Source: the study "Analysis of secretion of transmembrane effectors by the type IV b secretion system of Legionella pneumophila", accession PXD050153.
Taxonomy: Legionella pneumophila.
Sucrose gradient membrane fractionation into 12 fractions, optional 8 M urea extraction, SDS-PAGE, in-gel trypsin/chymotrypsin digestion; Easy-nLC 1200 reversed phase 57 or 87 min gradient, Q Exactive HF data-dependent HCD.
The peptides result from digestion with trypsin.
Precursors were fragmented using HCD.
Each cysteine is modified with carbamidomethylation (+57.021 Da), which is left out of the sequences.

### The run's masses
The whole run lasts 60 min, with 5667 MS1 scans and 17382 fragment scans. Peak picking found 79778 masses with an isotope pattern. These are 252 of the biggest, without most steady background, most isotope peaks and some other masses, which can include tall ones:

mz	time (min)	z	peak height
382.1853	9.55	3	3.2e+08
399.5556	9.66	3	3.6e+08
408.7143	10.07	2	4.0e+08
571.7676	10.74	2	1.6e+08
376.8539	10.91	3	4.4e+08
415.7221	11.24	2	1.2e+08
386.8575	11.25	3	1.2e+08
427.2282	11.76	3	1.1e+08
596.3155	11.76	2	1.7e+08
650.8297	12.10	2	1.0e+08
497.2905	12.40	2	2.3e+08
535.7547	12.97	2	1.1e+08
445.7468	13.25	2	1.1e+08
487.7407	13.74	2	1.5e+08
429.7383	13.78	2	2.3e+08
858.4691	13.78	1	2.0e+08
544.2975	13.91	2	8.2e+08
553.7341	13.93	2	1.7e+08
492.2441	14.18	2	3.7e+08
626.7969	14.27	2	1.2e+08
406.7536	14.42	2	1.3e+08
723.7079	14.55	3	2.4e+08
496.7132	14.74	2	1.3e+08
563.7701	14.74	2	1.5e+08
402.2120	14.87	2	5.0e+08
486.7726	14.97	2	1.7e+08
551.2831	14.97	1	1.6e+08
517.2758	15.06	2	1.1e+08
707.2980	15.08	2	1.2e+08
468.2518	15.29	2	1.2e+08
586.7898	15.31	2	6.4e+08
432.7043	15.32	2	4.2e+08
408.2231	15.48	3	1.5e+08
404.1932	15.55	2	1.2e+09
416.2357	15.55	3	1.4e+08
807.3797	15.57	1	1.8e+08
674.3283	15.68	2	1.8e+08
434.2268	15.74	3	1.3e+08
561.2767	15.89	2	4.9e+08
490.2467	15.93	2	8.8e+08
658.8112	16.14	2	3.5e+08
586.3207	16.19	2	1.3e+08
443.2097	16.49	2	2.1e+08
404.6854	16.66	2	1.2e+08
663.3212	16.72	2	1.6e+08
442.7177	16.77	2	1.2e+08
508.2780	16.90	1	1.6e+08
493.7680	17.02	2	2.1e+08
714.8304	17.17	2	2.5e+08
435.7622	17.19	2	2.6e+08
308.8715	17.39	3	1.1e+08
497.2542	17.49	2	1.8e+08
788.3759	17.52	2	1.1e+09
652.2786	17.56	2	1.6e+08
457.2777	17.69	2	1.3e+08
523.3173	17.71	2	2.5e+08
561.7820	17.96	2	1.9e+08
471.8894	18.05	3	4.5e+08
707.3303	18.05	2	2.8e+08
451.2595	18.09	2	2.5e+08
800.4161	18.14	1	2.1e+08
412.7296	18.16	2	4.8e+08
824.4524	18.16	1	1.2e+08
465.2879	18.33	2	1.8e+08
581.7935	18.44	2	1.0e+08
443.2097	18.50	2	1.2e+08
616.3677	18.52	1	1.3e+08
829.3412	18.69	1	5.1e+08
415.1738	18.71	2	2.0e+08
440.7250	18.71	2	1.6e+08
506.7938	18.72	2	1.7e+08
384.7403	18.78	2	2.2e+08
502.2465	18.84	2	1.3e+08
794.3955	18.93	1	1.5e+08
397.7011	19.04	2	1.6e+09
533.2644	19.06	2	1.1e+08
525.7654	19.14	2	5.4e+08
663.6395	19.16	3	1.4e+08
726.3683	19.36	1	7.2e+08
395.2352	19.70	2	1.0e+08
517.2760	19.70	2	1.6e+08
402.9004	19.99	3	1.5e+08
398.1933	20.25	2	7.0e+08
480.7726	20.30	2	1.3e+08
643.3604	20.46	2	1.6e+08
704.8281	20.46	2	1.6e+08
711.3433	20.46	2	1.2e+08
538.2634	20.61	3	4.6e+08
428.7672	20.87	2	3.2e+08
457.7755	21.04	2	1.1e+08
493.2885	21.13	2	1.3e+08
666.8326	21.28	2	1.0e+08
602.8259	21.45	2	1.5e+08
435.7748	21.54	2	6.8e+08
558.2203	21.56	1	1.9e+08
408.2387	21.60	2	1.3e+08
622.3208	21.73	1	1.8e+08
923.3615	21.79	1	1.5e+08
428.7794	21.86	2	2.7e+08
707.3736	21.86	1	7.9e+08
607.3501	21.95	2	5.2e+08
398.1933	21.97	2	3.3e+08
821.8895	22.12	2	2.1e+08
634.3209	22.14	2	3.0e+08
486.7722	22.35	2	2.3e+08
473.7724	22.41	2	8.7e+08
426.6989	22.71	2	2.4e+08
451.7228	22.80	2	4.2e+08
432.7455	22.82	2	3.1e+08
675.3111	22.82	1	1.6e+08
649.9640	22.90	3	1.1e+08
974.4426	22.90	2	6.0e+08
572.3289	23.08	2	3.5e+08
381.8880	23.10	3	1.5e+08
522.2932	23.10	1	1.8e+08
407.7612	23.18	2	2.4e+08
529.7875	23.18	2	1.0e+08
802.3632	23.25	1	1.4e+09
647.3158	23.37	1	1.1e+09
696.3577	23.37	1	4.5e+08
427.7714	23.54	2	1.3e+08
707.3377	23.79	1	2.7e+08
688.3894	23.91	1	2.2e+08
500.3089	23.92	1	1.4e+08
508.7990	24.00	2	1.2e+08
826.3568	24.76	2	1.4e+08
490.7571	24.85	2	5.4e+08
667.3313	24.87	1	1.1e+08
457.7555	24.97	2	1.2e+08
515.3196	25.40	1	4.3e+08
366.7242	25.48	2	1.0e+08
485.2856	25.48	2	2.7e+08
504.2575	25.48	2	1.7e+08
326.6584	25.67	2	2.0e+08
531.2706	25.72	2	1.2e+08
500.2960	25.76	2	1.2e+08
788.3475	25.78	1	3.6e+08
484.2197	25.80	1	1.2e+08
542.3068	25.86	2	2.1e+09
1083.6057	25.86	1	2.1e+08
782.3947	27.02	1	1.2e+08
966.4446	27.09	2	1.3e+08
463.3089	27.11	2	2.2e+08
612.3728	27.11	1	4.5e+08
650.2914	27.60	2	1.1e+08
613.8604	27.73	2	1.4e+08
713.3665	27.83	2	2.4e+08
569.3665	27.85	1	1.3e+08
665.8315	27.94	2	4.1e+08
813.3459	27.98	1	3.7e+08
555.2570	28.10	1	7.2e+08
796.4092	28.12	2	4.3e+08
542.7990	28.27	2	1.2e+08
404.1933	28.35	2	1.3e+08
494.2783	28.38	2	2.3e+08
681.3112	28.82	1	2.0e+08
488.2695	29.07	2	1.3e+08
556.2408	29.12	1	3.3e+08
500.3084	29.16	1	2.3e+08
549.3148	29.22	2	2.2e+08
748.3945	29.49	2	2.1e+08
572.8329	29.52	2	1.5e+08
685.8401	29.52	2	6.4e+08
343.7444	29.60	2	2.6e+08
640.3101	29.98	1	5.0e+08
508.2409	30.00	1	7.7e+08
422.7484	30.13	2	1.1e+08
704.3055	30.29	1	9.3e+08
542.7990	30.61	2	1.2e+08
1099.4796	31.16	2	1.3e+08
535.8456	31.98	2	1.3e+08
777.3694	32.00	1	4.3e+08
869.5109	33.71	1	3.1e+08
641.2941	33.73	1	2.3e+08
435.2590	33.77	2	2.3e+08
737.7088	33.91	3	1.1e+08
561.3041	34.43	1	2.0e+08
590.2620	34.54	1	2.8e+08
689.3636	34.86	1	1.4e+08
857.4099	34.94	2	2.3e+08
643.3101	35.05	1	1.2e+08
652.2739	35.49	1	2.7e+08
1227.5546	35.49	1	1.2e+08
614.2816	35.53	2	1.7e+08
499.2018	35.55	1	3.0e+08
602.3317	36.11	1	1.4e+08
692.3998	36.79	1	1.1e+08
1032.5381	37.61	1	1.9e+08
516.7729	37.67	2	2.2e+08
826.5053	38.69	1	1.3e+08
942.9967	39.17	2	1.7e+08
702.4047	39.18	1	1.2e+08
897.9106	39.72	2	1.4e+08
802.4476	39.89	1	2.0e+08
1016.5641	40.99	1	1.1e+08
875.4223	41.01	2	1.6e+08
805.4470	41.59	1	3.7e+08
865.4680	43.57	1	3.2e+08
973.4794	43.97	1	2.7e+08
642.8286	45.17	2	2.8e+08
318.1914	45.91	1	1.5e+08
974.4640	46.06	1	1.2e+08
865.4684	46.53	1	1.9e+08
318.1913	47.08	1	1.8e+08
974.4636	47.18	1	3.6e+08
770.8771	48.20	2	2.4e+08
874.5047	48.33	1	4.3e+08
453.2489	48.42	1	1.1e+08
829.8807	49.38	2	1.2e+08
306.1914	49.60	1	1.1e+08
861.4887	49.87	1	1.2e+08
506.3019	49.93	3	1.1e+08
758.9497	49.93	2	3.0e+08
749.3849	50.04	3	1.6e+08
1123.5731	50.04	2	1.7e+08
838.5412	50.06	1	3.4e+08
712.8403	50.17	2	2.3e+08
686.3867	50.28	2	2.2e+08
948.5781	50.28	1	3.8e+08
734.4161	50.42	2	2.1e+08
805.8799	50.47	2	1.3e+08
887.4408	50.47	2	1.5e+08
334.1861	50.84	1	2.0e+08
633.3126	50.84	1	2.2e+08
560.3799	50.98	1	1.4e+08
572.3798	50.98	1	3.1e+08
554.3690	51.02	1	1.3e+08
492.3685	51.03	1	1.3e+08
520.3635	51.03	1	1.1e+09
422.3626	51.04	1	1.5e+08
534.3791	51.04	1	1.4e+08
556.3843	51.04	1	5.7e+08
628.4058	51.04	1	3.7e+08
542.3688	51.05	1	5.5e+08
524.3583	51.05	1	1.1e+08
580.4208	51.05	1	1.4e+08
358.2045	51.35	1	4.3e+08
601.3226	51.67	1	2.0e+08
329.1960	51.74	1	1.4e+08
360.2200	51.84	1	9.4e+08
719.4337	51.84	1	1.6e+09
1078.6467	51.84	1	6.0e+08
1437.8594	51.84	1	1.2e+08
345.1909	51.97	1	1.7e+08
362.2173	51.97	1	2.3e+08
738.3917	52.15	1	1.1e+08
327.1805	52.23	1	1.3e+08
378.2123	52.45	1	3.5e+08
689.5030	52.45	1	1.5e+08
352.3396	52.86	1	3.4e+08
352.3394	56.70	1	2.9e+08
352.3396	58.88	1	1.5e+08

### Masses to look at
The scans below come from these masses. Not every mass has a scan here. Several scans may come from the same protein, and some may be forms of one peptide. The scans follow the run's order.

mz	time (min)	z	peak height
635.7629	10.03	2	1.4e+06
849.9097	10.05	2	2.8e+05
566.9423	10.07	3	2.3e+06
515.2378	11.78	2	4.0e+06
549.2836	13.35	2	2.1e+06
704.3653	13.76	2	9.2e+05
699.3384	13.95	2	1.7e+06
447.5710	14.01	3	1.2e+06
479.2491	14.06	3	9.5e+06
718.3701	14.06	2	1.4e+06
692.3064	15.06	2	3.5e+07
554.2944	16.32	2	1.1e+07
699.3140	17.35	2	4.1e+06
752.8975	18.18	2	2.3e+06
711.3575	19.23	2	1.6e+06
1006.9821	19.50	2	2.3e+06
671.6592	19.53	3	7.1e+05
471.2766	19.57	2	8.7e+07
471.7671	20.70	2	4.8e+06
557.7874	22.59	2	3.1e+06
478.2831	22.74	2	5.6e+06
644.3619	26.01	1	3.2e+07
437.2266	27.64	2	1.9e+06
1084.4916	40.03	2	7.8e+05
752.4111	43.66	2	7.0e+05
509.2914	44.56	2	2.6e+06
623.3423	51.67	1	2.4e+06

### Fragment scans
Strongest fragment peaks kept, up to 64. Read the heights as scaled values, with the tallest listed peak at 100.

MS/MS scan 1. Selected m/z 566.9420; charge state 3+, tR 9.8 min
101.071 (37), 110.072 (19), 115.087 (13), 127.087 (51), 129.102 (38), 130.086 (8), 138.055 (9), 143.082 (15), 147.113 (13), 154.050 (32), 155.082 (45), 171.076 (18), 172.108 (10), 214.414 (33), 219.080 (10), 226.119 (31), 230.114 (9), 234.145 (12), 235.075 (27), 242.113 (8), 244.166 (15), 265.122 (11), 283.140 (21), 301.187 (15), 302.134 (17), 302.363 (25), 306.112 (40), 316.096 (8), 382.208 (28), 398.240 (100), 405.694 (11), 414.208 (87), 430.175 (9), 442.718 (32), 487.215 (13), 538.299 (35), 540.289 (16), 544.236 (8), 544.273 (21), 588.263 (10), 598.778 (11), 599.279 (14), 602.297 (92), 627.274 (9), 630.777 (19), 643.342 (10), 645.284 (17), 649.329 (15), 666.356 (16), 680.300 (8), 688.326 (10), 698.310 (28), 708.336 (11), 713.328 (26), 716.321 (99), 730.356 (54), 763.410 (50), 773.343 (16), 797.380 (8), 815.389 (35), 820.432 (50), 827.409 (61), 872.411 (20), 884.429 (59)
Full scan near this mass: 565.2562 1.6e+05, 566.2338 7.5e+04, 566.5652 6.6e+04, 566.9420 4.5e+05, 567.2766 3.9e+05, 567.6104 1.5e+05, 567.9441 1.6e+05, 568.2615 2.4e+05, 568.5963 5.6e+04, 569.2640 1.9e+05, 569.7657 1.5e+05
Candidate: GDKGETGAVGPQGM[Oxidation]PGPK
Estimated confidence: very strong
From: Tail fiber protein (sclB, Q5ZS75)
Annotated peaks:
147.113  y1
244.166  y2
301.187  y3
398.240  y4
602.297  y6
730.356  y7
827.409  y8
414.208  y8++
884.429  y9
442.718  y9++
487.215  b5
588.263  b6
645.284  b7
716.321  b8
815.389  b9
872.411  b10
129.102  y1-H2O
130.086  y1-NH3
538.299  y6-CH4SO
666.356  y7-CH4SO
713.328  y7-NH3
763.410  y8-CH4SO
382.208  y8-CH4SO++
405.694  y8-NH3++
820.432  y9-CH4SO
283.140  b3-H2O
171.076  b4-NH3++
627.274  b7-H2O
698.310  b8-H2O
797.380  b9-H2O
688.326  a8
127.087  internal GP-CO
155.082  internal GP
226.119  internal PQ
230.114  internal TGA
430.175  internal PQGM[Oxidation]
101.071  immonium Q

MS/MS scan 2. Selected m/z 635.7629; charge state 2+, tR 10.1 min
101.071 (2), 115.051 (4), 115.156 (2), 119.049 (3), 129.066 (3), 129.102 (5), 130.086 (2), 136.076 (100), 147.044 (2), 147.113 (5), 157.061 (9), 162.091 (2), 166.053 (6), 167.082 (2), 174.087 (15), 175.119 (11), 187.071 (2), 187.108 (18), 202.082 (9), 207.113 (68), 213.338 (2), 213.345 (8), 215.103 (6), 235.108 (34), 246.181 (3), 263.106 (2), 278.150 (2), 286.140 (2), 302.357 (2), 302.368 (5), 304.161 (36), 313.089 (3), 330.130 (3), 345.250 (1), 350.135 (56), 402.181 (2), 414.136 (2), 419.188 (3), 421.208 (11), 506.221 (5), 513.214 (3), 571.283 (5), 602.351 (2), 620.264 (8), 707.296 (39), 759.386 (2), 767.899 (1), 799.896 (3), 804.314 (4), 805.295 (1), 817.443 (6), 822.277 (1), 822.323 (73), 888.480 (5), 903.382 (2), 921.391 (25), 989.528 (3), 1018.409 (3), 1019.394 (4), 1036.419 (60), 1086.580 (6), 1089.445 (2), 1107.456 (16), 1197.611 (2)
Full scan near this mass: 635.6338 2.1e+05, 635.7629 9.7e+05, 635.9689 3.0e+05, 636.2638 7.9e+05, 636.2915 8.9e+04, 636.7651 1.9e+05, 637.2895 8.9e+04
Candidate: YADVDSNSDER
Estimated confidence: very strong
From: Tol-Pal system protein TolQ (tolQ, A0A2S6ERX1)
Annotated peaks:
175.119  y1
304.161  y2
419.188  y3
506.221  y4
620.264  y5
707.296  y6
822.323  y7
921.391  y8
1036.419  y9
1107.456  y10
235.108  b2
350.135  b3
804.314  y7-H2O
805.295  y7-NH3
903.382  y8-H2O
1018.409  y9-H2O
1019.394  y9-NH3
1089.445  y10-H2O
207.113  a2
174.087  internal SN-CO
187.071  internal AD
187.108  internal DV-CO
202.082  internal SN
215.103  internal DV
286.140  internal ADV
330.130  internal DVD
136.076  immonium Y

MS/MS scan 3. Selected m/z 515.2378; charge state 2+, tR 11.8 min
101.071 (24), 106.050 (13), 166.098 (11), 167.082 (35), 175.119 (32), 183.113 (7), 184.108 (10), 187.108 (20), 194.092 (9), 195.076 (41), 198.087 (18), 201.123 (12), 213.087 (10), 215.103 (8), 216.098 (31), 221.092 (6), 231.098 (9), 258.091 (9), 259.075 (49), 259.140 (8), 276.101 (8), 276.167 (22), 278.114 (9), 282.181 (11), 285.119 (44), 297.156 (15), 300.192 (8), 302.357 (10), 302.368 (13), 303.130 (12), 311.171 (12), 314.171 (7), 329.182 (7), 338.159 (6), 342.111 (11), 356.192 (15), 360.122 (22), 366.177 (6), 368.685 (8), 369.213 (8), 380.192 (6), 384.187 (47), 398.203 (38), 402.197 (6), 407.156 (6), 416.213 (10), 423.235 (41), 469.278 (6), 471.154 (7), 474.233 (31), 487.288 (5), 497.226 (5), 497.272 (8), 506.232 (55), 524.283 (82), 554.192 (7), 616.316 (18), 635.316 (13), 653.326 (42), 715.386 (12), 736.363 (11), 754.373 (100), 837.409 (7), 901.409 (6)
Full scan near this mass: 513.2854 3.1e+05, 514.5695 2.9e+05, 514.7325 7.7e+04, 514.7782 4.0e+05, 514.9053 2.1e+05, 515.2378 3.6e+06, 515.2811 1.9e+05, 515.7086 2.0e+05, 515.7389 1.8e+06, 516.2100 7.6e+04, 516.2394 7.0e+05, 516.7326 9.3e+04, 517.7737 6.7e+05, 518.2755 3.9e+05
Candidate: QM[Oxidation]TETFTR
Estimated confidence: very strong
From: Tol-Pal system protein TolQ (tolQ, A0A2S6ERX1)
Annotated peaks:
175.119  y1
276.167  y2
423.235  y3
524.283  y4
653.326  y5
754.373  y6
901.409  y7
276.101  b2
259.140  y2-NH3
635.316  y5-H2O
736.363  y6-H2O
368.685  y6-H2O++
837.409  y7-CH4SO
258.091  b2-H2O
259.075  b2-NH3
360.122  b3-NH3
101.071  a1
506.232  precursor-H2O++
213.087  internal TE-H2O
231.098  internal TE

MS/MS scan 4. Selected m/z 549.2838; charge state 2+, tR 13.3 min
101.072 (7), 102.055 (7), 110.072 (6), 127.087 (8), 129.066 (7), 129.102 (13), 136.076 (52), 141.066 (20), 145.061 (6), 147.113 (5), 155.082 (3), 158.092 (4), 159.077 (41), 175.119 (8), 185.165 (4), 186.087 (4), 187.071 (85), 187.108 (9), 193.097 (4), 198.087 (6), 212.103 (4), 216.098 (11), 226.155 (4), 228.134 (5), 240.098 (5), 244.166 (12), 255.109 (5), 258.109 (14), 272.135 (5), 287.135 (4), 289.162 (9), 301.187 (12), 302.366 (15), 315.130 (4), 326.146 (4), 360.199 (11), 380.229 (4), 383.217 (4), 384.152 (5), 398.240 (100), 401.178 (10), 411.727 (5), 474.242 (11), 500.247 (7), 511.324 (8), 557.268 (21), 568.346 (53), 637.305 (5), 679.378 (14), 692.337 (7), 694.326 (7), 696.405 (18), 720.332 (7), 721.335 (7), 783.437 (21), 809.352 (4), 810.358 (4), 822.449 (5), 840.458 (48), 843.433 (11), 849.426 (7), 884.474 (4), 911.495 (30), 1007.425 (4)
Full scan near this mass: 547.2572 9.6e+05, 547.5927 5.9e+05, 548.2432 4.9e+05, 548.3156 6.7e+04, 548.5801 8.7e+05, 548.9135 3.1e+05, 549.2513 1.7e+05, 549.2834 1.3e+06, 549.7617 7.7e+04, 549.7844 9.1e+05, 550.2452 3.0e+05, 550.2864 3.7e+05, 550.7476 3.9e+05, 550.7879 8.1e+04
Candidate: GEAGSQGLPGPK
Estimated confidence: very strong
From: Tail fiber protein (sclB, Q5ZS75)
Annotated peaks:
147.113  y1
244.166  y2
301.187  y3
398.240  y4
511.324  y5
568.346  y6
696.405  y7
783.437  y8
840.458  y9
911.495  y10
187.071  b2
258.109  b3
315.130  b4
129.102  y1-H2O
226.155  y2-H2O
380.229  y4-H2O
679.378  y7-NH3
383.217  y8-H2O++
822.449  y9-H2O
411.727  y9-H2O++
240.098  b3-H2O
384.152  b5-H2O
159.077  a2
287.135  a4
127.087  internal PG-CO
129.066  internal AG
145.061  internal GS
155.082  internal PG
158.092  internal QG-CO
186.087  internal QG
198.087  internal SQ-H2O
216.098  internal SQ
101.072  immonium Q
102.055  immonium E

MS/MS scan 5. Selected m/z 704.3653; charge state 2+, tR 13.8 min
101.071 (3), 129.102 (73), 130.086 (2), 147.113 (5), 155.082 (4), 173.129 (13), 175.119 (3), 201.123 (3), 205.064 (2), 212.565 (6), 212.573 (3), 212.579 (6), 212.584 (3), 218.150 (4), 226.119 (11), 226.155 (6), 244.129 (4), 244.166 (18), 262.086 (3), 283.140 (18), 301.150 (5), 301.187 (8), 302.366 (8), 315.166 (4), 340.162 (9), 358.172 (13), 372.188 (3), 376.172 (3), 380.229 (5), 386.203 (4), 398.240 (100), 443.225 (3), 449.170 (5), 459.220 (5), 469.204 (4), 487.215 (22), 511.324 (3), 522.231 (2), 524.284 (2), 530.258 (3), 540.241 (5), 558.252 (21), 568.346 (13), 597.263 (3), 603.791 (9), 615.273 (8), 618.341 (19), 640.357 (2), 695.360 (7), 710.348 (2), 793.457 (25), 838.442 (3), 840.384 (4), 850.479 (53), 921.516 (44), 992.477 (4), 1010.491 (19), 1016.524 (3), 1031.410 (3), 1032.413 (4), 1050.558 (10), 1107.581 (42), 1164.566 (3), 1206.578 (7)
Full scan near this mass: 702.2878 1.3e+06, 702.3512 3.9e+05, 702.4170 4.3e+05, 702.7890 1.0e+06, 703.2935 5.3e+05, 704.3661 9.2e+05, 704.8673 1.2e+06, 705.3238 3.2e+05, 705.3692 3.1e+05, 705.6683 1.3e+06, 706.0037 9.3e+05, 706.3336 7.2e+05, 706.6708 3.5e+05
Candidate: GDKGEAGPQGLPGPK
Estimated confidence: very strong
From: Tail fiber protein (sclB, Q5ZS75)
Annotated peaks:
147.113  y1
244.166  y2
301.187  y3
398.240  y4
511.324  y5
568.346  y6
793.457  y8
850.479  y9
921.516  y10
1050.558  y11
1107.581  y12
618.341  y13++
301.150  b3
358.172  b4
487.215  b5
558.252  b6
615.273  b7
840.384  b9
1010.491  b11
1164.566  b13
129.102  y1-H2O
130.086  y1-NH3
226.155  y2-H2O
380.229  y4-H2O
283.140  b3-H2O
340.162  b4-H2O
469.204  b5-H2O
540.241  b6-H2O
597.263  b7-H2O
992.477  b11-H2O
459.220  a5
530.258  a6
695.360  precursor-H2O++
155.082  internal GP
226.119  internal PQ
244.129  internal DK
315.166  internal KGE
386.203  internal KGEA
101.071  immonium Q

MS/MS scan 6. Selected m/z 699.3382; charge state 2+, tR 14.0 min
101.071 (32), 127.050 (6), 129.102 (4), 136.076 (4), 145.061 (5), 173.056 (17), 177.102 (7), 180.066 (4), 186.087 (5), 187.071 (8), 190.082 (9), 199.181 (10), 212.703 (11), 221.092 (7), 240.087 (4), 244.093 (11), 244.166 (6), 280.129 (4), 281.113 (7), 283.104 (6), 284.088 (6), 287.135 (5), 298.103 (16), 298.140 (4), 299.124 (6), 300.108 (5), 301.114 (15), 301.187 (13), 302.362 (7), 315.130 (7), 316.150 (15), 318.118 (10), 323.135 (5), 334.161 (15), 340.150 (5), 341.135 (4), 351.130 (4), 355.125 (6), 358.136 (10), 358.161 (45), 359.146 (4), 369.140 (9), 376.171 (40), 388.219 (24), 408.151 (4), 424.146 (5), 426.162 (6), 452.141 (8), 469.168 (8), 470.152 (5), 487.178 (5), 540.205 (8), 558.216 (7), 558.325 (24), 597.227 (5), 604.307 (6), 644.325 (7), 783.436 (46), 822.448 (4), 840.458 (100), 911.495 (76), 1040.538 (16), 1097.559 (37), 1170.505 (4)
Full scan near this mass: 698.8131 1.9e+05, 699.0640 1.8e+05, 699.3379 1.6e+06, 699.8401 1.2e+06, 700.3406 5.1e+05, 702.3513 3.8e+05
Candidate: GDQGEAGPQGLSGPK
Estimated confidence: very strong
From: Tail fiber protein (sclB, Q5ZS75)
Annotated peaks:
244.166  y2
301.187  y3
388.219  y4
558.325  y6
783.436  y8
840.458  y9
911.495  y10
1040.538  y11
1097.559  y12
173.056  b2
301.114  b3
358.136  b4
487.178  b5
558.216  b6
129.102  y1-H2O
822.448  y9-H2O
604.307  y13-H2O++
283.104  b3-H2O
284.088  b3-NH3
469.168  b5-H2O
470.152  b5-NH3
540.205  b6-H2O
597.227  b7-H2O
145.061  a2
186.087  internal QG
187.071  internal GE
244.093  internal DQ
315.130  internal QGE
101.071  immonium Q

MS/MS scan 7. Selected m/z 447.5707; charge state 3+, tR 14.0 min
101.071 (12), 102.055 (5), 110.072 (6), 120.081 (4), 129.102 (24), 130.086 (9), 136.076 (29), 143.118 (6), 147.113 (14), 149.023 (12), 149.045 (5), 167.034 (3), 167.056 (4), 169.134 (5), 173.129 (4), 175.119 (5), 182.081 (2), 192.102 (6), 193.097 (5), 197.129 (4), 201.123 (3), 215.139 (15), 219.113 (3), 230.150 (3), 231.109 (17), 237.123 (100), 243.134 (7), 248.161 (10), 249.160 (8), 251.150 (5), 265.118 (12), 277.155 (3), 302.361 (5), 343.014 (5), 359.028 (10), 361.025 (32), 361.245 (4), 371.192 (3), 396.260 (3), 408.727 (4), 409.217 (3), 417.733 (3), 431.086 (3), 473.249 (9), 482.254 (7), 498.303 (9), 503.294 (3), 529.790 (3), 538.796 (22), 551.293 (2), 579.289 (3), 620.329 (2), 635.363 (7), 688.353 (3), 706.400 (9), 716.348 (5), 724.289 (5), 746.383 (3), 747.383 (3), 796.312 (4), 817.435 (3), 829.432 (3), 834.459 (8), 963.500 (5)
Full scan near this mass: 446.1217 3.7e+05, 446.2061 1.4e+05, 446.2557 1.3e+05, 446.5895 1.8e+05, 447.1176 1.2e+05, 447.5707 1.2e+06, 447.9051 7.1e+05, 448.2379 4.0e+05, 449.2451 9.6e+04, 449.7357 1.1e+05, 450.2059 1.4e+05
Candidate: TYLEQAHHLTK
Estimated confidence: very strong
From: Lysosomal dipeptide transporter MFSD1 (JBJ86_09005, A0AAN5Q397)
Annotated peaks:
147.113  y1
248.161  y2
361.245  y3
498.303  y4
635.363  y5
706.400  y6
834.459  y7
417.733  y7++
963.500  y8
482.254  y8++
538.796  y9++
620.329  y10++
265.118  b2
129.102  y1-H2O
130.086  y1-NH3
230.150  y2-H2O
817.435  y7-NH3
408.727  y7-H2O++
409.217  y7-NH3++
473.249  y8-H2O++
529.790  y9-H2O++
237.123  a2
197.129  internal LT-H2O
215.139  internal LT
243.134  internal LE
249.160  internal YL-CO
251.150  internal HL
277.155  internal YL
371.192  internal LEQ
101.071  immonium Q
102.055  immonium E
110.072  immonium H
136.076  immonium Y

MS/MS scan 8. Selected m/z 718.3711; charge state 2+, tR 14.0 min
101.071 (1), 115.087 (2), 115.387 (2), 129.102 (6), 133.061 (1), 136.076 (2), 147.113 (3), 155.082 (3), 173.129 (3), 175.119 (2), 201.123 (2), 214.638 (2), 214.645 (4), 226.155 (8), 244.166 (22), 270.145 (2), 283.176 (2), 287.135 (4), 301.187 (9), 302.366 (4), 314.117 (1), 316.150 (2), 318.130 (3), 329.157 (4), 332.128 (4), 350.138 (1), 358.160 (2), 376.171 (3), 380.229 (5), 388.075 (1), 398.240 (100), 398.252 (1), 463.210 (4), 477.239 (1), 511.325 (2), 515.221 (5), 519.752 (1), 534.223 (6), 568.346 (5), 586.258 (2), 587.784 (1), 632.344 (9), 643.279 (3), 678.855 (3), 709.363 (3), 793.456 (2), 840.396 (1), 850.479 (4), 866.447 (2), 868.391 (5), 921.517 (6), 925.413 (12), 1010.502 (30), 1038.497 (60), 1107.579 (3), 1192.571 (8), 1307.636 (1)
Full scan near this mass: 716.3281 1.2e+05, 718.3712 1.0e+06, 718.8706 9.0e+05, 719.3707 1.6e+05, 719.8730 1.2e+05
Candidate: GDRGEAGPQGLPGPK
Estimated confidence: very strong
From: Tail fiber protein (sclB, Q5ZS75)
Annotated peaks:
147.113  y1
244.166  y2
301.187  y3
398.240  y4
511.325  y5
568.346  y6
793.456  y8
850.479  y9
921.517  y10
1107.579  y12
632.344  y13++
329.157  b3
515.221  b5
586.258  b6
643.279  b7
868.391  b9
925.413  b10
463.210  b10++
1038.497  b11
519.752  b11++
1192.571  b13
129.102  y1-H2O
226.155  y2-H2O
283.176  y3-H2O
380.229  y4-H2O
587.784  b13-H2O++
840.396  a9
1010.502  a11
709.363  precursor-H2O++
155.082  internal GP
101.071  immonium Q

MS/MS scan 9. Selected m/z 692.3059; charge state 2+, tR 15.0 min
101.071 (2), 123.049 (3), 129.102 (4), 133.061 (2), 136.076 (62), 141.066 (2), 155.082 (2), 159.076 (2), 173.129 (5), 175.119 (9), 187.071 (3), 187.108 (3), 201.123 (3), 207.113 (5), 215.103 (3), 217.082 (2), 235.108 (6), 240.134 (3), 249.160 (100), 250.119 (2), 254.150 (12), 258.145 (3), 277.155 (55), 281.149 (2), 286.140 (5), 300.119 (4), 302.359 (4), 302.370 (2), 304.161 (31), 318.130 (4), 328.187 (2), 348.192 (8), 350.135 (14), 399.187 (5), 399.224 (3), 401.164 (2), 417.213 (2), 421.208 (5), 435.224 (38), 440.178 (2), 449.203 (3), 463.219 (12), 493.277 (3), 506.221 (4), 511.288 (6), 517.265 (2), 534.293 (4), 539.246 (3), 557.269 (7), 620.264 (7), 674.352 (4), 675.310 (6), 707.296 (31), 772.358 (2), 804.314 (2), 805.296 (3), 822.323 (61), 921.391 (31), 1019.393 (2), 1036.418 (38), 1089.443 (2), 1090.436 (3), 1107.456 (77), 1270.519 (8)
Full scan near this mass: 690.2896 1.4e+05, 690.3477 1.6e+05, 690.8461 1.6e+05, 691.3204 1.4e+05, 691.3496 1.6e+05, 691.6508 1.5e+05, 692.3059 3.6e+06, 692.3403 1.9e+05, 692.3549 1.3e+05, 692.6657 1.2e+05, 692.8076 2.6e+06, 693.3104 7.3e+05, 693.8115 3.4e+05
Against scan 2, the neutral mass is about 113.09 Da heavier. Shared peaks include scan 2's y2, y4, y5, y6, y7, y8, y9 and y10. Moved by the same mass: scan 2's b2 to 348.192 (b3 here), b3 to 463.219 (b4 here).
Candidate: LYADVDSNSDER
Estimated confidence: very strong
From: Tol-Pal system protein TolQ (tolQ, A0A2S6ERX1)
Annotated peaks:
175.119  y1
304.161  y2
506.221  y4
620.264  y5
707.296  y6
822.323  y7
921.391  y8
1036.418  y9
1107.456  y10
1270.519  y11
277.155  b2
348.192  b3
463.219  b4
804.314  y7-H2O
805.296  y7-NH3
1019.393  y9-NH3
1089.443  y10-H2O
1090.436  y10-NH3
249.160  a2
435.224  a4
159.076  internal AD-CO
187.071  internal AD
187.108  internal DV-CO
207.113  internal YA-CO
215.103  internal DV
235.108  internal YA
286.140  internal ADV
350.135  internal YAD
401.164  internal ADVD
449.203  internal YADV
136.076  immonium Y

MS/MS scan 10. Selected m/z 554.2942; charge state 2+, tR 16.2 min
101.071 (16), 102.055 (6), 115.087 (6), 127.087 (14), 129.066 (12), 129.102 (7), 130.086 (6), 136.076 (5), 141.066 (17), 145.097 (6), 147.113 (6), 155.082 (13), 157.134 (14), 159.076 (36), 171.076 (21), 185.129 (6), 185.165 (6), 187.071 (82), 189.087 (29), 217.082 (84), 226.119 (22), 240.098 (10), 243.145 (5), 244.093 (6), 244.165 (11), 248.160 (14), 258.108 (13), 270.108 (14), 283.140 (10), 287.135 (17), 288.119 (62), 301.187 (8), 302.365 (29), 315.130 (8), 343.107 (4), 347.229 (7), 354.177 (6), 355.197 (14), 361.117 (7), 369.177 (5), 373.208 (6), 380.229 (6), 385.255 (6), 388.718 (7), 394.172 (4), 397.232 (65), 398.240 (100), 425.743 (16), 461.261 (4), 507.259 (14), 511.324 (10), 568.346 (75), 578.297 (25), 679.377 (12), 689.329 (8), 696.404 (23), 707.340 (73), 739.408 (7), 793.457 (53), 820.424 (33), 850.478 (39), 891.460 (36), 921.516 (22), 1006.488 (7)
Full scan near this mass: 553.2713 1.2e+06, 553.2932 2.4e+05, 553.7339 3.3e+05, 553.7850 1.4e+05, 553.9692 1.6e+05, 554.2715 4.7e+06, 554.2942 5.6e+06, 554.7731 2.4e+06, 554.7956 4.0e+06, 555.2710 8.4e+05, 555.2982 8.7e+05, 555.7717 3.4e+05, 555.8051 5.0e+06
Relative to scan 5, the neutral mass is about 300.14 Da lighter. Recurring here: that scan's y2, y3, y4, y5, y6, y8, y9 and y10. Shifted by that mass: that scan's b5 to 187.071 (b2 here), b6 to 258.108 (b3 here), b7 to 315.130 (b4 here).
Candidate: GEAGPQGLPGPK
Estimated confidence: very strong
From: Tail fiber protein (sclB, Q5ZS75)
Annotated peaks:
147.113  y1
244.165  y2
301.187  y3
398.240  y4
511.324  y5
568.346  y6
696.404  y7
793.457  y8
397.232  y8++
850.478  y9
425.743  y9++
921.516  y10
461.261  y10++
187.071  b2
258.108  b3
315.130  b4
129.102  y1-H2O
130.086  y1-NH3
380.229  y4-H2O
679.377  y7-NH3
388.718  y8-NH3++
240.098  b3-H2O
394.172  b5-H2O
159.076  a2
287.135  a4
127.087  internal GP-CO
129.066  internal AG
155.082  internal GP
226.119  internal PQ
283.140  internal GPQ
354.177  internal AGPQ
101.071  immonium Q
102.055  immonium E

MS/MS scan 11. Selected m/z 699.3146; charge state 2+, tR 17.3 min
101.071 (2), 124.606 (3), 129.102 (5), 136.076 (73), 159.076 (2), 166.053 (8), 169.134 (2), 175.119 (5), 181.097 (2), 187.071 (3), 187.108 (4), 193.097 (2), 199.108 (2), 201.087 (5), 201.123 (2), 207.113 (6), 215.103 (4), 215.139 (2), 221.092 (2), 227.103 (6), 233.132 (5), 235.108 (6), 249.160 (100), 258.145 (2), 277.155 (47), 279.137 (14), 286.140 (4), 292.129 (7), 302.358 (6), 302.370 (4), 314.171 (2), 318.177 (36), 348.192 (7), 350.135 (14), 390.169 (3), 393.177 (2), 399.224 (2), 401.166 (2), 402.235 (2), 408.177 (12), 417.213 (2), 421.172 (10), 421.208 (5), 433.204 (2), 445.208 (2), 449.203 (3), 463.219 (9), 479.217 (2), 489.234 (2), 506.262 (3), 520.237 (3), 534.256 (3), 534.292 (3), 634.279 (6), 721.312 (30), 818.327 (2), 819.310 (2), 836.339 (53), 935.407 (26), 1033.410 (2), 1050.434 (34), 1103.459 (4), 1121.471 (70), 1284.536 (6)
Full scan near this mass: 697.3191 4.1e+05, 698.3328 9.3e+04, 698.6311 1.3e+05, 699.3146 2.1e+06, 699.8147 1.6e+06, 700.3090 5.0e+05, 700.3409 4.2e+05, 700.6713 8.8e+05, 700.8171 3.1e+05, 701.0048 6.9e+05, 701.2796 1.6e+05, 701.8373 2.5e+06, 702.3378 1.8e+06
Against scan 9, this peptide measures about 14.02 Da heavier. Shared peaks include that scan's b2, b3, b4 and y1. Moved by the same mass: that scan's y2 to 318.177, y4 to 520.237, y5 to 634.279, y6 to 721.312, y7 to 836.339.
Candidate: LYADVDSNSDE[Methyl]R
Estimated confidence: strong
From: Tol-Pal system protein TolQ (tolQ, A0A2S6ERX1)
Annotated peaks:
175.119  y1
318.177  y2
433.204  y3
520.237  y4
634.279  y5
721.312  y6
836.339  y7
935.407  y8
1050.434  y9
1121.471  y10
1284.536  y11
277.155  b2
348.192  b3
463.219  b4
818.327  y7-H2O
819.310  y7-NH3
1033.410  y9-NH3
1103.459  y10-H2O
445.208  b4-H2O
249.160  a2
159.076  internal AD-CO
187.071  internal AD
187.108  internal DV-CO
207.113  internal YA-CO
215.103  internal DV
235.108  internal YA
286.140  internal ADV
350.135  internal YAD
401.166  internal ADVD
449.203  internal YADV
136.076  immonium Y

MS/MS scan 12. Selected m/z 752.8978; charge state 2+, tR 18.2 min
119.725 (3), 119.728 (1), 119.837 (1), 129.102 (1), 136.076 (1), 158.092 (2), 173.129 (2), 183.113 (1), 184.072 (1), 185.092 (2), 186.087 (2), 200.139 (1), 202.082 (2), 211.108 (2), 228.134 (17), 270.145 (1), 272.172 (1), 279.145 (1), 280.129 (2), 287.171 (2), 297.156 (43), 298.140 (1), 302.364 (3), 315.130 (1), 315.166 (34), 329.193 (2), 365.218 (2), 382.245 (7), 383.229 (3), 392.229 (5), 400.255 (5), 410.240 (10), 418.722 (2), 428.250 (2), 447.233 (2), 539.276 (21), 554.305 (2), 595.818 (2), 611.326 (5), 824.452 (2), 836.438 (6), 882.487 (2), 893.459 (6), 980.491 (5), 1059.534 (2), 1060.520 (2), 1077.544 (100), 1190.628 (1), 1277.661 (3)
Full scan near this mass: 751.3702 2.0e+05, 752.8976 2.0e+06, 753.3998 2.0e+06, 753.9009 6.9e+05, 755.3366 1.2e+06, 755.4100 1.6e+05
Candidate: INSIPSGPQGPQGPR
Estimated confidence: very strong
From: Tail fiber protein (sclB, Q5ZS75)
Annotated peaks:
272.172  y2
329.193  y3
554.305  y5
611.326  y6
836.438  y8
418.722  y8++
893.459  y9
447.233  y9++
980.491  y10
1077.544  y11
539.276  y11++
1190.628  y12
595.818  y12++
1277.661  y13
228.134  b2
315.166  b3
428.250  b4
158.092  y1-NH3
1059.534  y11-H2O
1060.520  y11-NH3
211.108  b2-NH3
297.156  b3-H2O
298.140  b3-NH3
410.240  b4-H2O
200.139  a2
287.171  a3
400.255  a4
184.072  internal NS-H2O
185.092  internal PS
186.087  internal QG
202.082  internal NS

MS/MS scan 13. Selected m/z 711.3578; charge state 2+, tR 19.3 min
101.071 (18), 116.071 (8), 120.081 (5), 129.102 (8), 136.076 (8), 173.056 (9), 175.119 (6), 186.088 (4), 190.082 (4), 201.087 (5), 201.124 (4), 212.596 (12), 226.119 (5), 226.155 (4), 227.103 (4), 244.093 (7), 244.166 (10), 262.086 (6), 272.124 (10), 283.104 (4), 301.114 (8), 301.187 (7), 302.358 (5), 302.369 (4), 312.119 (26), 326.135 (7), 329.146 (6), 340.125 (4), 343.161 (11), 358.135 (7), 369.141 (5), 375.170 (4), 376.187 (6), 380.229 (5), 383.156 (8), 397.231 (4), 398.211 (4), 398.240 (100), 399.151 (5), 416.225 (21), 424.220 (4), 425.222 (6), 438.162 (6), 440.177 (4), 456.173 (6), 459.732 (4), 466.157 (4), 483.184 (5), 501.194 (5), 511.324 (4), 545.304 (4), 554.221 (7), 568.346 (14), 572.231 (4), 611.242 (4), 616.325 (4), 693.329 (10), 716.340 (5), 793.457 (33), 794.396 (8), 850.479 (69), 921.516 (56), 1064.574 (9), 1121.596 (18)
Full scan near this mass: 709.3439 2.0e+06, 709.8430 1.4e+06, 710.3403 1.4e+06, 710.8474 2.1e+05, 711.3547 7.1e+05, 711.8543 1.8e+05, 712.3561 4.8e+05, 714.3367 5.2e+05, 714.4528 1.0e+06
Against scan 10, this peptide measures about 314.13 Da heavier. Shared peaks include scan 10's y3, y4, y5, y6, y8, y8++, y9 and y10. Moved by the same mass: that scan's b2 to 501.194 (b5 here), b3 to 572.231 (b6 here).
Candidate: GEQGEAGPQGLPGPK
Estimated confidence: very strong
From: a variant or close relative of Tail fiber protein (sclB, Q5ZS75)
Annotated peaks:
244.166  y2
301.187  y3
398.240  y4
511.324  y5
568.346  y6
793.457  y8
397.231  y8++
850.479  y9
921.516  y10
501.194  b5
572.231  b6
129.102  y1-H2O
226.155  y2-H2O
380.229  y4-H2O
483.184  b5-H2O
554.221  b6-H2O
611.242  b7-H2O
186.088  internal QG
201.087  internal EA
226.119  internal PQ
101.071  immonium Q

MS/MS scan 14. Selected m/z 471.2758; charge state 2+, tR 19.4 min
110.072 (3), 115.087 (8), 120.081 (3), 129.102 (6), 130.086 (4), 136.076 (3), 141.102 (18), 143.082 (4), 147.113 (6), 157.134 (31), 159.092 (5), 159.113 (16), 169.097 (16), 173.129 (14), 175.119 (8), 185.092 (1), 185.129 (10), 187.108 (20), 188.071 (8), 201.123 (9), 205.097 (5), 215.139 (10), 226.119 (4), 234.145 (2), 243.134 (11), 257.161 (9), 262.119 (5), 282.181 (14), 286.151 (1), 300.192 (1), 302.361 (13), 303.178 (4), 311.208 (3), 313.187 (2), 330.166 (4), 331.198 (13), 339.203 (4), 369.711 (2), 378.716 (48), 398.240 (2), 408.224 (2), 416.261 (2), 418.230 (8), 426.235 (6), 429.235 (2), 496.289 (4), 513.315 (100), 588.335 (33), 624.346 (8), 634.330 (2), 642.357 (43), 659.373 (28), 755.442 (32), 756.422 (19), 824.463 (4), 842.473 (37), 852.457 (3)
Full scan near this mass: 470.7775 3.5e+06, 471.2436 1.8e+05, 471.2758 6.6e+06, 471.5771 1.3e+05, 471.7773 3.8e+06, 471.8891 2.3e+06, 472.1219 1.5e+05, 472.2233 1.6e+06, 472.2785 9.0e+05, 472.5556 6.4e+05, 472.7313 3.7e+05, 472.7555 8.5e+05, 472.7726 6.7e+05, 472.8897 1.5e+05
Candidate: VSIEPIQR
Estimated confidence: very strong
From: Tol-Pal system protein TolQ (tolQ, A0A2S6ERX1)
Annotated peaks:
175.119  y1
303.178  y2
416.261  y3
513.315  y4
257.161  y4++
642.357  y5
755.442  y6
842.473  y7
187.108  b2
300.192  b3
429.235  b4
286.151  y2-NH3
496.289  y4-NH3
624.346  y5-H2O
369.711  y6-NH3++
824.463  y7-H2O
169.097  b2-H2O
282.181  b3-H2O
159.113  a2
173.129  internal SI-CO
201.123  internal SI
215.139  internal IE-CO
243.134  internal IE
330.166  internal SIE
339.203  internal PIQ

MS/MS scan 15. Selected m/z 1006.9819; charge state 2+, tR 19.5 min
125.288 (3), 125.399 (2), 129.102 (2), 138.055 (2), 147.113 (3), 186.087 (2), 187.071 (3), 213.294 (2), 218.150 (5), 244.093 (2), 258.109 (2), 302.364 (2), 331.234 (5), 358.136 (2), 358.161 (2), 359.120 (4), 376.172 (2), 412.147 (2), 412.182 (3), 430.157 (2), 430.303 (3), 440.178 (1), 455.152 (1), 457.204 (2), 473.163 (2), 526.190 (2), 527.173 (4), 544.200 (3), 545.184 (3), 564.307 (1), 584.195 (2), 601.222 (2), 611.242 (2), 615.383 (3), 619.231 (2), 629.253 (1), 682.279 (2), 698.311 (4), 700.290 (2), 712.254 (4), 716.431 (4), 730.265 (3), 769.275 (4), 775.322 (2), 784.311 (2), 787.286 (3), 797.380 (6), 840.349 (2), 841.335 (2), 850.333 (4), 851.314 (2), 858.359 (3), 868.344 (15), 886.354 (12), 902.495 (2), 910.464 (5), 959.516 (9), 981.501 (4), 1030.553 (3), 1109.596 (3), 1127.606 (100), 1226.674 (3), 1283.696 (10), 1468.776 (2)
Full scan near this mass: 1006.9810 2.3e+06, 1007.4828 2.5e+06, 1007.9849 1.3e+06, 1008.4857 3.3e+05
Candidate: GEAGDDGQGVPAGGETGQVLAK
Estimated confidence: very strong
From: Tail fiber protein (sclB, Q5ZS75)
Annotated peaks:
147.113  y1
218.150  y2
331.234  y3
430.303  y4
615.383  y6
716.431  y7
902.495  y9
959.516  y10
1030.553  y11
1127.606  y12
564.307  y12++
1226.674  y13
1283.696  y14
1468.776  y16
187.071  b2
258.109  b3
430.157  b5
545.184  b6
730.265  b8
787.286  b9
886.354  b10
129.102  y1-H2O
1109.596  y12-H2O
412.147  b5-H2O
527.173  b6-H2O
584.195  b7-H2O
712.254  b8-H2O
769.275  b9-H2O
868.344  b10-H2O
858.359  a10
186.087  internal GQ
244.093  internal AGD
358.136  internal DGQG
359.120  internal AGDD
412.182  internal PAGGE

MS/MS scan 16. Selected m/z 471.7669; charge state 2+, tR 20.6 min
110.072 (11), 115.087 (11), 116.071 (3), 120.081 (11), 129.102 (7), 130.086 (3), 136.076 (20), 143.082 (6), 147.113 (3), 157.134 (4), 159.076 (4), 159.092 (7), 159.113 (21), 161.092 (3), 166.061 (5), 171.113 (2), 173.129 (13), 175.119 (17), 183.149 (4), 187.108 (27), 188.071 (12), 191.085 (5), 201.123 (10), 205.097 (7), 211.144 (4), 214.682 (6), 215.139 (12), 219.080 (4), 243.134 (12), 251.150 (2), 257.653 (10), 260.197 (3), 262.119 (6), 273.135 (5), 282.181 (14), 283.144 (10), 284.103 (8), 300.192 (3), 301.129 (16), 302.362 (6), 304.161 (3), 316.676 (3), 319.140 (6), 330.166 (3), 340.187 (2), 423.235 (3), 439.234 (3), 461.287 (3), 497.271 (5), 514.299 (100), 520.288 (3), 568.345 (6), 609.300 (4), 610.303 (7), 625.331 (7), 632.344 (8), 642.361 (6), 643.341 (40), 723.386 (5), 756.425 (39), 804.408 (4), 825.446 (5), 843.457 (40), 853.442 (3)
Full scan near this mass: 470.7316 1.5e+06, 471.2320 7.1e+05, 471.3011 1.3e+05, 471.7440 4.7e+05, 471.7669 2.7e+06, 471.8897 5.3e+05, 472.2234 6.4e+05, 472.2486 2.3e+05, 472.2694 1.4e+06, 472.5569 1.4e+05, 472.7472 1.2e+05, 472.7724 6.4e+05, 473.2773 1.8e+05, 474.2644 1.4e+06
Against scan 14, this peptide measures about 0.98 Da heavier. The peaks in common include that scan's b2, b3 and y1. Shifted by that mass, divided by the ion's charge: scan 14's y2 to 304.161, y4 to 514.299, y4++ to 257.653, y5 to 643.341, y6 to 756.425.
Candidate: VSIEPIQ[Deamidated]R
Estimated confidence: very strong
From: Tol-Pal system protein TolQ (tolQ, A0A2S6ERX1)
Annotated peaks:
175.119  y1
304.161  y2
514.299  y4
257.653  y4++
643.341  y5
756.425  y6
843.457  y7
187.108  b2
300.192  b3
497.271  y4-NH3
625.331  y5-H2O
825.446  y7-H2O
282.181  b3-H2O
159.113  a2
173.129  internal SI-CO
183.149  internal PI-CO
201.123  internal SI
211.144  internal PI
215.139  internal IE-CO
243.134  internal IE
330.166  internal SIE
340.187  internal IEP

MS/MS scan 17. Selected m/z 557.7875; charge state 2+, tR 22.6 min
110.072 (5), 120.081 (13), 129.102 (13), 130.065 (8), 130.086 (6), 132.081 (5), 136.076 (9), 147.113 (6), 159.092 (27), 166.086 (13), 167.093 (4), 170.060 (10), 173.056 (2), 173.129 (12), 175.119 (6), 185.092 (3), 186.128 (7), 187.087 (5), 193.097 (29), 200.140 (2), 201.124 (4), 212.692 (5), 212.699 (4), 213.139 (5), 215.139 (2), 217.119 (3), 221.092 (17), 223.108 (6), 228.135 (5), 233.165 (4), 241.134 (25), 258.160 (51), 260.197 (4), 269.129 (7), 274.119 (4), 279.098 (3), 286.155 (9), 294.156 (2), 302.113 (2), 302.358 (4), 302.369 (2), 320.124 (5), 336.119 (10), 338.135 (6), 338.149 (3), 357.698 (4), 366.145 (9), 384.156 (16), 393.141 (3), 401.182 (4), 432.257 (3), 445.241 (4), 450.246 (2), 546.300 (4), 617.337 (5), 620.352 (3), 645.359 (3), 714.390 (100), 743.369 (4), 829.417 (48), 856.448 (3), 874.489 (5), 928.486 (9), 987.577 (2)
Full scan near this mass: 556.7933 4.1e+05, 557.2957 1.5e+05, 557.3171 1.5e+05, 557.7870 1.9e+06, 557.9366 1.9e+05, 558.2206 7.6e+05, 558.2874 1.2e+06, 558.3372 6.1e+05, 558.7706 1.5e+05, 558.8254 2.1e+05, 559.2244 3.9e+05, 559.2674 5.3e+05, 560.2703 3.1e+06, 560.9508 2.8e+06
Candidate: WVDPANSGIR
Estimated confidence: very strong
From: Tail fiber protein (sclB, Q5ZS75)
Annotated peaks:
175.119  y1
432.257  y4
546.300  y5
617.337  y6
714.390  y7
357.698  y7++
829.417  y8
928.486  y9
286.155  b2
401.182  b3
258.160  a2
159.092  immonium W

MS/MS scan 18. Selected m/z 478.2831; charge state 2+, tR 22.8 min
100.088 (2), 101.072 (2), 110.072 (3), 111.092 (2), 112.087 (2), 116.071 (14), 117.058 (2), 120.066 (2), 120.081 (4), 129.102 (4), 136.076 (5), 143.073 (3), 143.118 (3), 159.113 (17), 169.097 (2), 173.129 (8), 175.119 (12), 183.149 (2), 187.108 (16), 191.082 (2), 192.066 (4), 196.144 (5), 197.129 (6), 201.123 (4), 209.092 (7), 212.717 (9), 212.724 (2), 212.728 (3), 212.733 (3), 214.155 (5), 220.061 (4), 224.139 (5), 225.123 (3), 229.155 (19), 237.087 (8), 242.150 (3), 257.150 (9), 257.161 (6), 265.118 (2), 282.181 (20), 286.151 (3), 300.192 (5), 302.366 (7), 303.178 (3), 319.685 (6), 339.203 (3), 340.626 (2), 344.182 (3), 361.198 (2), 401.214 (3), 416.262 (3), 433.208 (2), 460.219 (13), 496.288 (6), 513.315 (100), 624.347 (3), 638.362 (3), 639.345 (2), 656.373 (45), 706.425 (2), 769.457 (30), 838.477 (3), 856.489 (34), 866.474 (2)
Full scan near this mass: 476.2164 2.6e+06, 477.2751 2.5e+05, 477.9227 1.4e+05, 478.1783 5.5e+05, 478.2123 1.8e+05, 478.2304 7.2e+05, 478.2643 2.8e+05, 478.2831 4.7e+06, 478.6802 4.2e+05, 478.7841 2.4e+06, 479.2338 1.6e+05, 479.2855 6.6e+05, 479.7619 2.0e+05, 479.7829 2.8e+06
Compared with scan 14, this peptide measures about 14.01 Da heavier. Recurring here: that scan's b2, b3, y1, y2, y3, y4 and y4++. Shifted by that mass: scan 14's y5 to 656.373, y6 to 769.457, y7 to 856.489.
Candidate: VSIE[Methyl]PIQR
Estimated confidence: strong
From: Tol-Pal system protein TolQ (tolQ, A0A2S6ERX1)
Annotated peaks:
175.119  y1
303.178  y2
416.262  y3
513.315  y4
257.161  y4++
656.373  y5
769.457  y6
856.489  y7
187.108  b2
300.192  b3
286.151  y2-NH3
496.288  y4-NH3
638.362  y5-H2O
639.345  y5-NH3
319.685  y5-H2O++
838.477  y7-H2O
169.097  b2-H2O
282.181  b3-H2O
159.113  a2
173.129  internal SI-CO
201.123  internal SI
214.155  internal IQ-CO
229.155  internal IE[Methyl]-CO
242.150  internal IQ
257.150  internal IE[Methyl]
339.203  internal PIQ
344.182  internal SIE[Methyl]
101.072  immonium Q
112.087  immonium R-NH3

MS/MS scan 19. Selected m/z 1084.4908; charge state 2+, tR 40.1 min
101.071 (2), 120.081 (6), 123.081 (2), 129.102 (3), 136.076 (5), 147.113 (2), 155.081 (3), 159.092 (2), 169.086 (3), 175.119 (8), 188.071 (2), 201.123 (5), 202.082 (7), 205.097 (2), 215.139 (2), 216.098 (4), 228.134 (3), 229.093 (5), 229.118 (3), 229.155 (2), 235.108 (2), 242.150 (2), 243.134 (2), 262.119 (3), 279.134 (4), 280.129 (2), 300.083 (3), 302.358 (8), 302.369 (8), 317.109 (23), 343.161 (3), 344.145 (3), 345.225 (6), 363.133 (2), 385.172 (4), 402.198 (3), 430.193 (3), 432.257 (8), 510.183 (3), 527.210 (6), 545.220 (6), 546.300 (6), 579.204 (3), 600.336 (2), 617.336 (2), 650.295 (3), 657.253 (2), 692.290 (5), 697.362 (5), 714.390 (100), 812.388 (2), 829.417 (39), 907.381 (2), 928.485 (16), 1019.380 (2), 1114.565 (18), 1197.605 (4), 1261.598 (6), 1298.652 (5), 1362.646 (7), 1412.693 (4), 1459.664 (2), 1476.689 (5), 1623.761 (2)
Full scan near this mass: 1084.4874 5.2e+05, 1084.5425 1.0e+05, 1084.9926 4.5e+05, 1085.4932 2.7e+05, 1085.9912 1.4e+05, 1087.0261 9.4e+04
Against scan 17, the neutral mass is about 1053.41 Da heavier. Recurring here: that scan's y1, y4, y5, y6, y7, y8 and y9.
Candidate: SNDLDFNTM[Oxidation]WVDPANSGIR
Estimated confidence: very strong
From: Tail fiber protein (sclB, Q5ZS75)
Annotated peaks:
175.119  y1
345.225  y3
432.257  y4
546.300  y5
617.336  y6
714.390  y7
829.417  y8
928.485  y9
1114.565  y10
1261.598  y11
1362.646  y12
1476.689  y13
1623.761  y14
812.388  y14++
202.082  b2
317.109  b3
430.193  b4
545.220  b5
692.290  b6
907.381  b8
697.362  y7-NH3
1197.605  y11-CH4SO
1298.652  y12-CH4SO
1412.693  y13-CH4SO
1459.664  y13-NH3
300.083  b3-NH3
527.210  b5-H2O
402.198  a4
201.123  internal DL-CO
216.098  internal NT
229.118  internal DL
262.119  internal FN
343.161  internal NDL
344.145  internal DLD
363.133  internal NTM[Oxidation]
120.081  immonium F
159.092  immonium W

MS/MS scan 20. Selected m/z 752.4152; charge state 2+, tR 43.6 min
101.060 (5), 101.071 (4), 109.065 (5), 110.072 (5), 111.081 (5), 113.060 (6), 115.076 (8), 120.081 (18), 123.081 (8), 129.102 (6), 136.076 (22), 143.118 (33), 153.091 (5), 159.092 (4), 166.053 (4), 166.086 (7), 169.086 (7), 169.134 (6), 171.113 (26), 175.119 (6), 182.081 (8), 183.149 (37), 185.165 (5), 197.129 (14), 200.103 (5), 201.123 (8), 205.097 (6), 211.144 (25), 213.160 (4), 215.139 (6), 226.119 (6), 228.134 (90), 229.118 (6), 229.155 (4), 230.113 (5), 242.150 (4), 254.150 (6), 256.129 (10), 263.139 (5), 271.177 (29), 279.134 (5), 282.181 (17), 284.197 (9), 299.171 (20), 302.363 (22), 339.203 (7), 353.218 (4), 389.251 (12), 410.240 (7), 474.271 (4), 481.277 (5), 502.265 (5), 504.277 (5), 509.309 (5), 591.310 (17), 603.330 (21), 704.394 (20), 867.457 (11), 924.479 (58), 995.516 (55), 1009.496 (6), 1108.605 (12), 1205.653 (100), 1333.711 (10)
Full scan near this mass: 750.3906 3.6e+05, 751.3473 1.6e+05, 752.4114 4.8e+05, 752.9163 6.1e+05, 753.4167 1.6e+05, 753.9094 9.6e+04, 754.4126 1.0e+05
Candidate: AVGAPLAGYISDITR
Estimated confidence: very strong
From: Lysosomal dipeptide transporter MFSD1 (JBJ86_09005, A0AAN5Q397)
Annotated peaks:
175.119  y1
389.251  y3
504.277  y4
591.310  y5
704.394  y6
867.457  y7
924.479  y8
995.516  y9
1108.605  y10
1205.653  y11
603.330  y11++
1333.711  y13
171.113  b2
228.134  b3
299.171  b4
509.309  b6
143.118  a2
271.177  a4
183.149  internal PL-CO
197.129  internal IT-H2O
201.123  internal IS
211.144  internal PL
215.139  internal IT
226.119  internal GAP
229.118  internal DI
242.150  internal LAG
282.181  internal APL
339.203  internal GAPL
353.218  internal APLA
502.265  internal PLAGY
136.076  immonium Y

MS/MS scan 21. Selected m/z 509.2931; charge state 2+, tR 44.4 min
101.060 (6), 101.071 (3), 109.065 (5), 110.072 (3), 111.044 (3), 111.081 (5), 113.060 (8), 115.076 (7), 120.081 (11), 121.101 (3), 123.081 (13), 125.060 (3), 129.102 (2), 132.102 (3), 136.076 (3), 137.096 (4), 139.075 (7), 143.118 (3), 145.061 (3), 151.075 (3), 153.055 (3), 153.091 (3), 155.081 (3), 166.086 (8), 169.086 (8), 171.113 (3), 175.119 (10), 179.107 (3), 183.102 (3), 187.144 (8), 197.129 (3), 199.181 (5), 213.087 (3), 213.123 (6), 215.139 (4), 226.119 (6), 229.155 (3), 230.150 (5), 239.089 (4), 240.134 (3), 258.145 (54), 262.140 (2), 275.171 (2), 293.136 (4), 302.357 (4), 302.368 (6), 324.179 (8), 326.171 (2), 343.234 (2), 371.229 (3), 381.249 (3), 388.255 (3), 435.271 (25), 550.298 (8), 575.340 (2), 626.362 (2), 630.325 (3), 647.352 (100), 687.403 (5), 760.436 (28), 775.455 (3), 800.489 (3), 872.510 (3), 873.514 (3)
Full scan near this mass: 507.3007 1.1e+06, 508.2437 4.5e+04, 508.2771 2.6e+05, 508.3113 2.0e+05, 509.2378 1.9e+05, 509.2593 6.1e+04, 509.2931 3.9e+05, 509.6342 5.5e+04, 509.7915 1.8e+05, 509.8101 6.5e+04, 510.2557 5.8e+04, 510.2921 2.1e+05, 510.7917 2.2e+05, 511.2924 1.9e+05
Candidate: SGILPDLFR
Estimated confidence: very strong
From: Cytochrome c-type biogenesis protein CcmE (ccmE, Q8RPN9)
Annotated peaks:
175.119  y1
435.271  y3
550.298  y4
647.352  y5
324.179  y5++
760.436  y6
873.514  y7
145.061  b2
258.145  b3
371.229  b4
630.325  y5-NH3
240.134  b3-H2O
230.150  a3
343.234  a4
143.118  internal GI-CO
171.113  internal GI
213.087  internal PD
326.171  internal LPD
381.249  internal GILP
120.081  immonium F

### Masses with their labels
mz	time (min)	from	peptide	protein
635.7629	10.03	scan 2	YADVDSNSDER	tolQ
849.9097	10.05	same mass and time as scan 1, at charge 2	GDKGETGAVGPQGM[Oxidation]PGPK	sclB
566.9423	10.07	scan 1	GDKGETGAVGPQGM[Oxidation]PGPK	sclB
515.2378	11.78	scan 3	QM[Oxidation]TETFTR	tolQ
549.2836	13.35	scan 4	GEAGSQGLPGPK	sclB
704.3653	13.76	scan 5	GDKGEAGPQGLPGPK	sclB
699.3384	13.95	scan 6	GDQGEAGPQGLSGPK	sclB
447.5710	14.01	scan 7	TYLEQAHHLTK	Lysosomal dipeptide transporter MFSD1 (A0AAN5Q397)
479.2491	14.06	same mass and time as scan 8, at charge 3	GDRGEAGPQGLPGPK	sclB
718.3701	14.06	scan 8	GDRGEAGPQGLPGPK	sclB
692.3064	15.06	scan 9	LYADVDSNSDER	tolQ
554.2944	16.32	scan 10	GEAGPQGLPGPK	sclB
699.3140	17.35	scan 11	LYADVDSNSDE[Methyl]R	tolQ
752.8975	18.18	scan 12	INSIPSGPQGPQGPR	sclB
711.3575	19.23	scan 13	GEQGEAGPQGLPGPK	a variant or close relative of sclB
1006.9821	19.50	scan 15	GEAGDDGQGVPAGGETGQVLAK	sclB
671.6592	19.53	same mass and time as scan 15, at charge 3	GEAGDDGQGVPAGGETGQVLAK	sclB
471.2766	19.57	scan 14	VSIEPIQR	tolQ
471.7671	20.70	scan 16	VSIEPIQ[Deamidated]R	tolQ
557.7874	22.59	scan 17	WVDPANSGIR	sclB
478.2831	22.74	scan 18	VSIE[Methyl]PIQR	tolQ
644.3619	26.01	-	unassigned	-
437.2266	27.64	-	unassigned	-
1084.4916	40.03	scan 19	SNDLDFNTM[Oxidation]WVDPANSGIR	sclB
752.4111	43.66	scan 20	AVGAPLAGYISDITR	Lysosomal dipeptide transporter MFSD1 (A0AAN5Q397)
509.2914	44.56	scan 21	SGILPDLFR	ccmE
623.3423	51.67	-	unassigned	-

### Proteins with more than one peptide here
- Scans 1, 4, 5, 6, 8, 10, 12, 13, 15, 17 and 19: 11 peptides of Tail fiber protein (sclB, Q5ZS75) or of its close relatives.
- Scans 2, 3, 9, 11, 14, 16 and 18: 4 peptides of Tol-Pal system protein TolQ (tolQ, A0A2S6ERX1). These scans cover residues 53-60, 71-82 and 105-112 of its 229 residues.
- Scans 7 and 20: 2 peptides of Lysosomal dipeptide transporter MFSD1 (JBJ86_09005, A0AAN5Q397). These scans cover residues 249-259 and 274-288 of its 425 residues.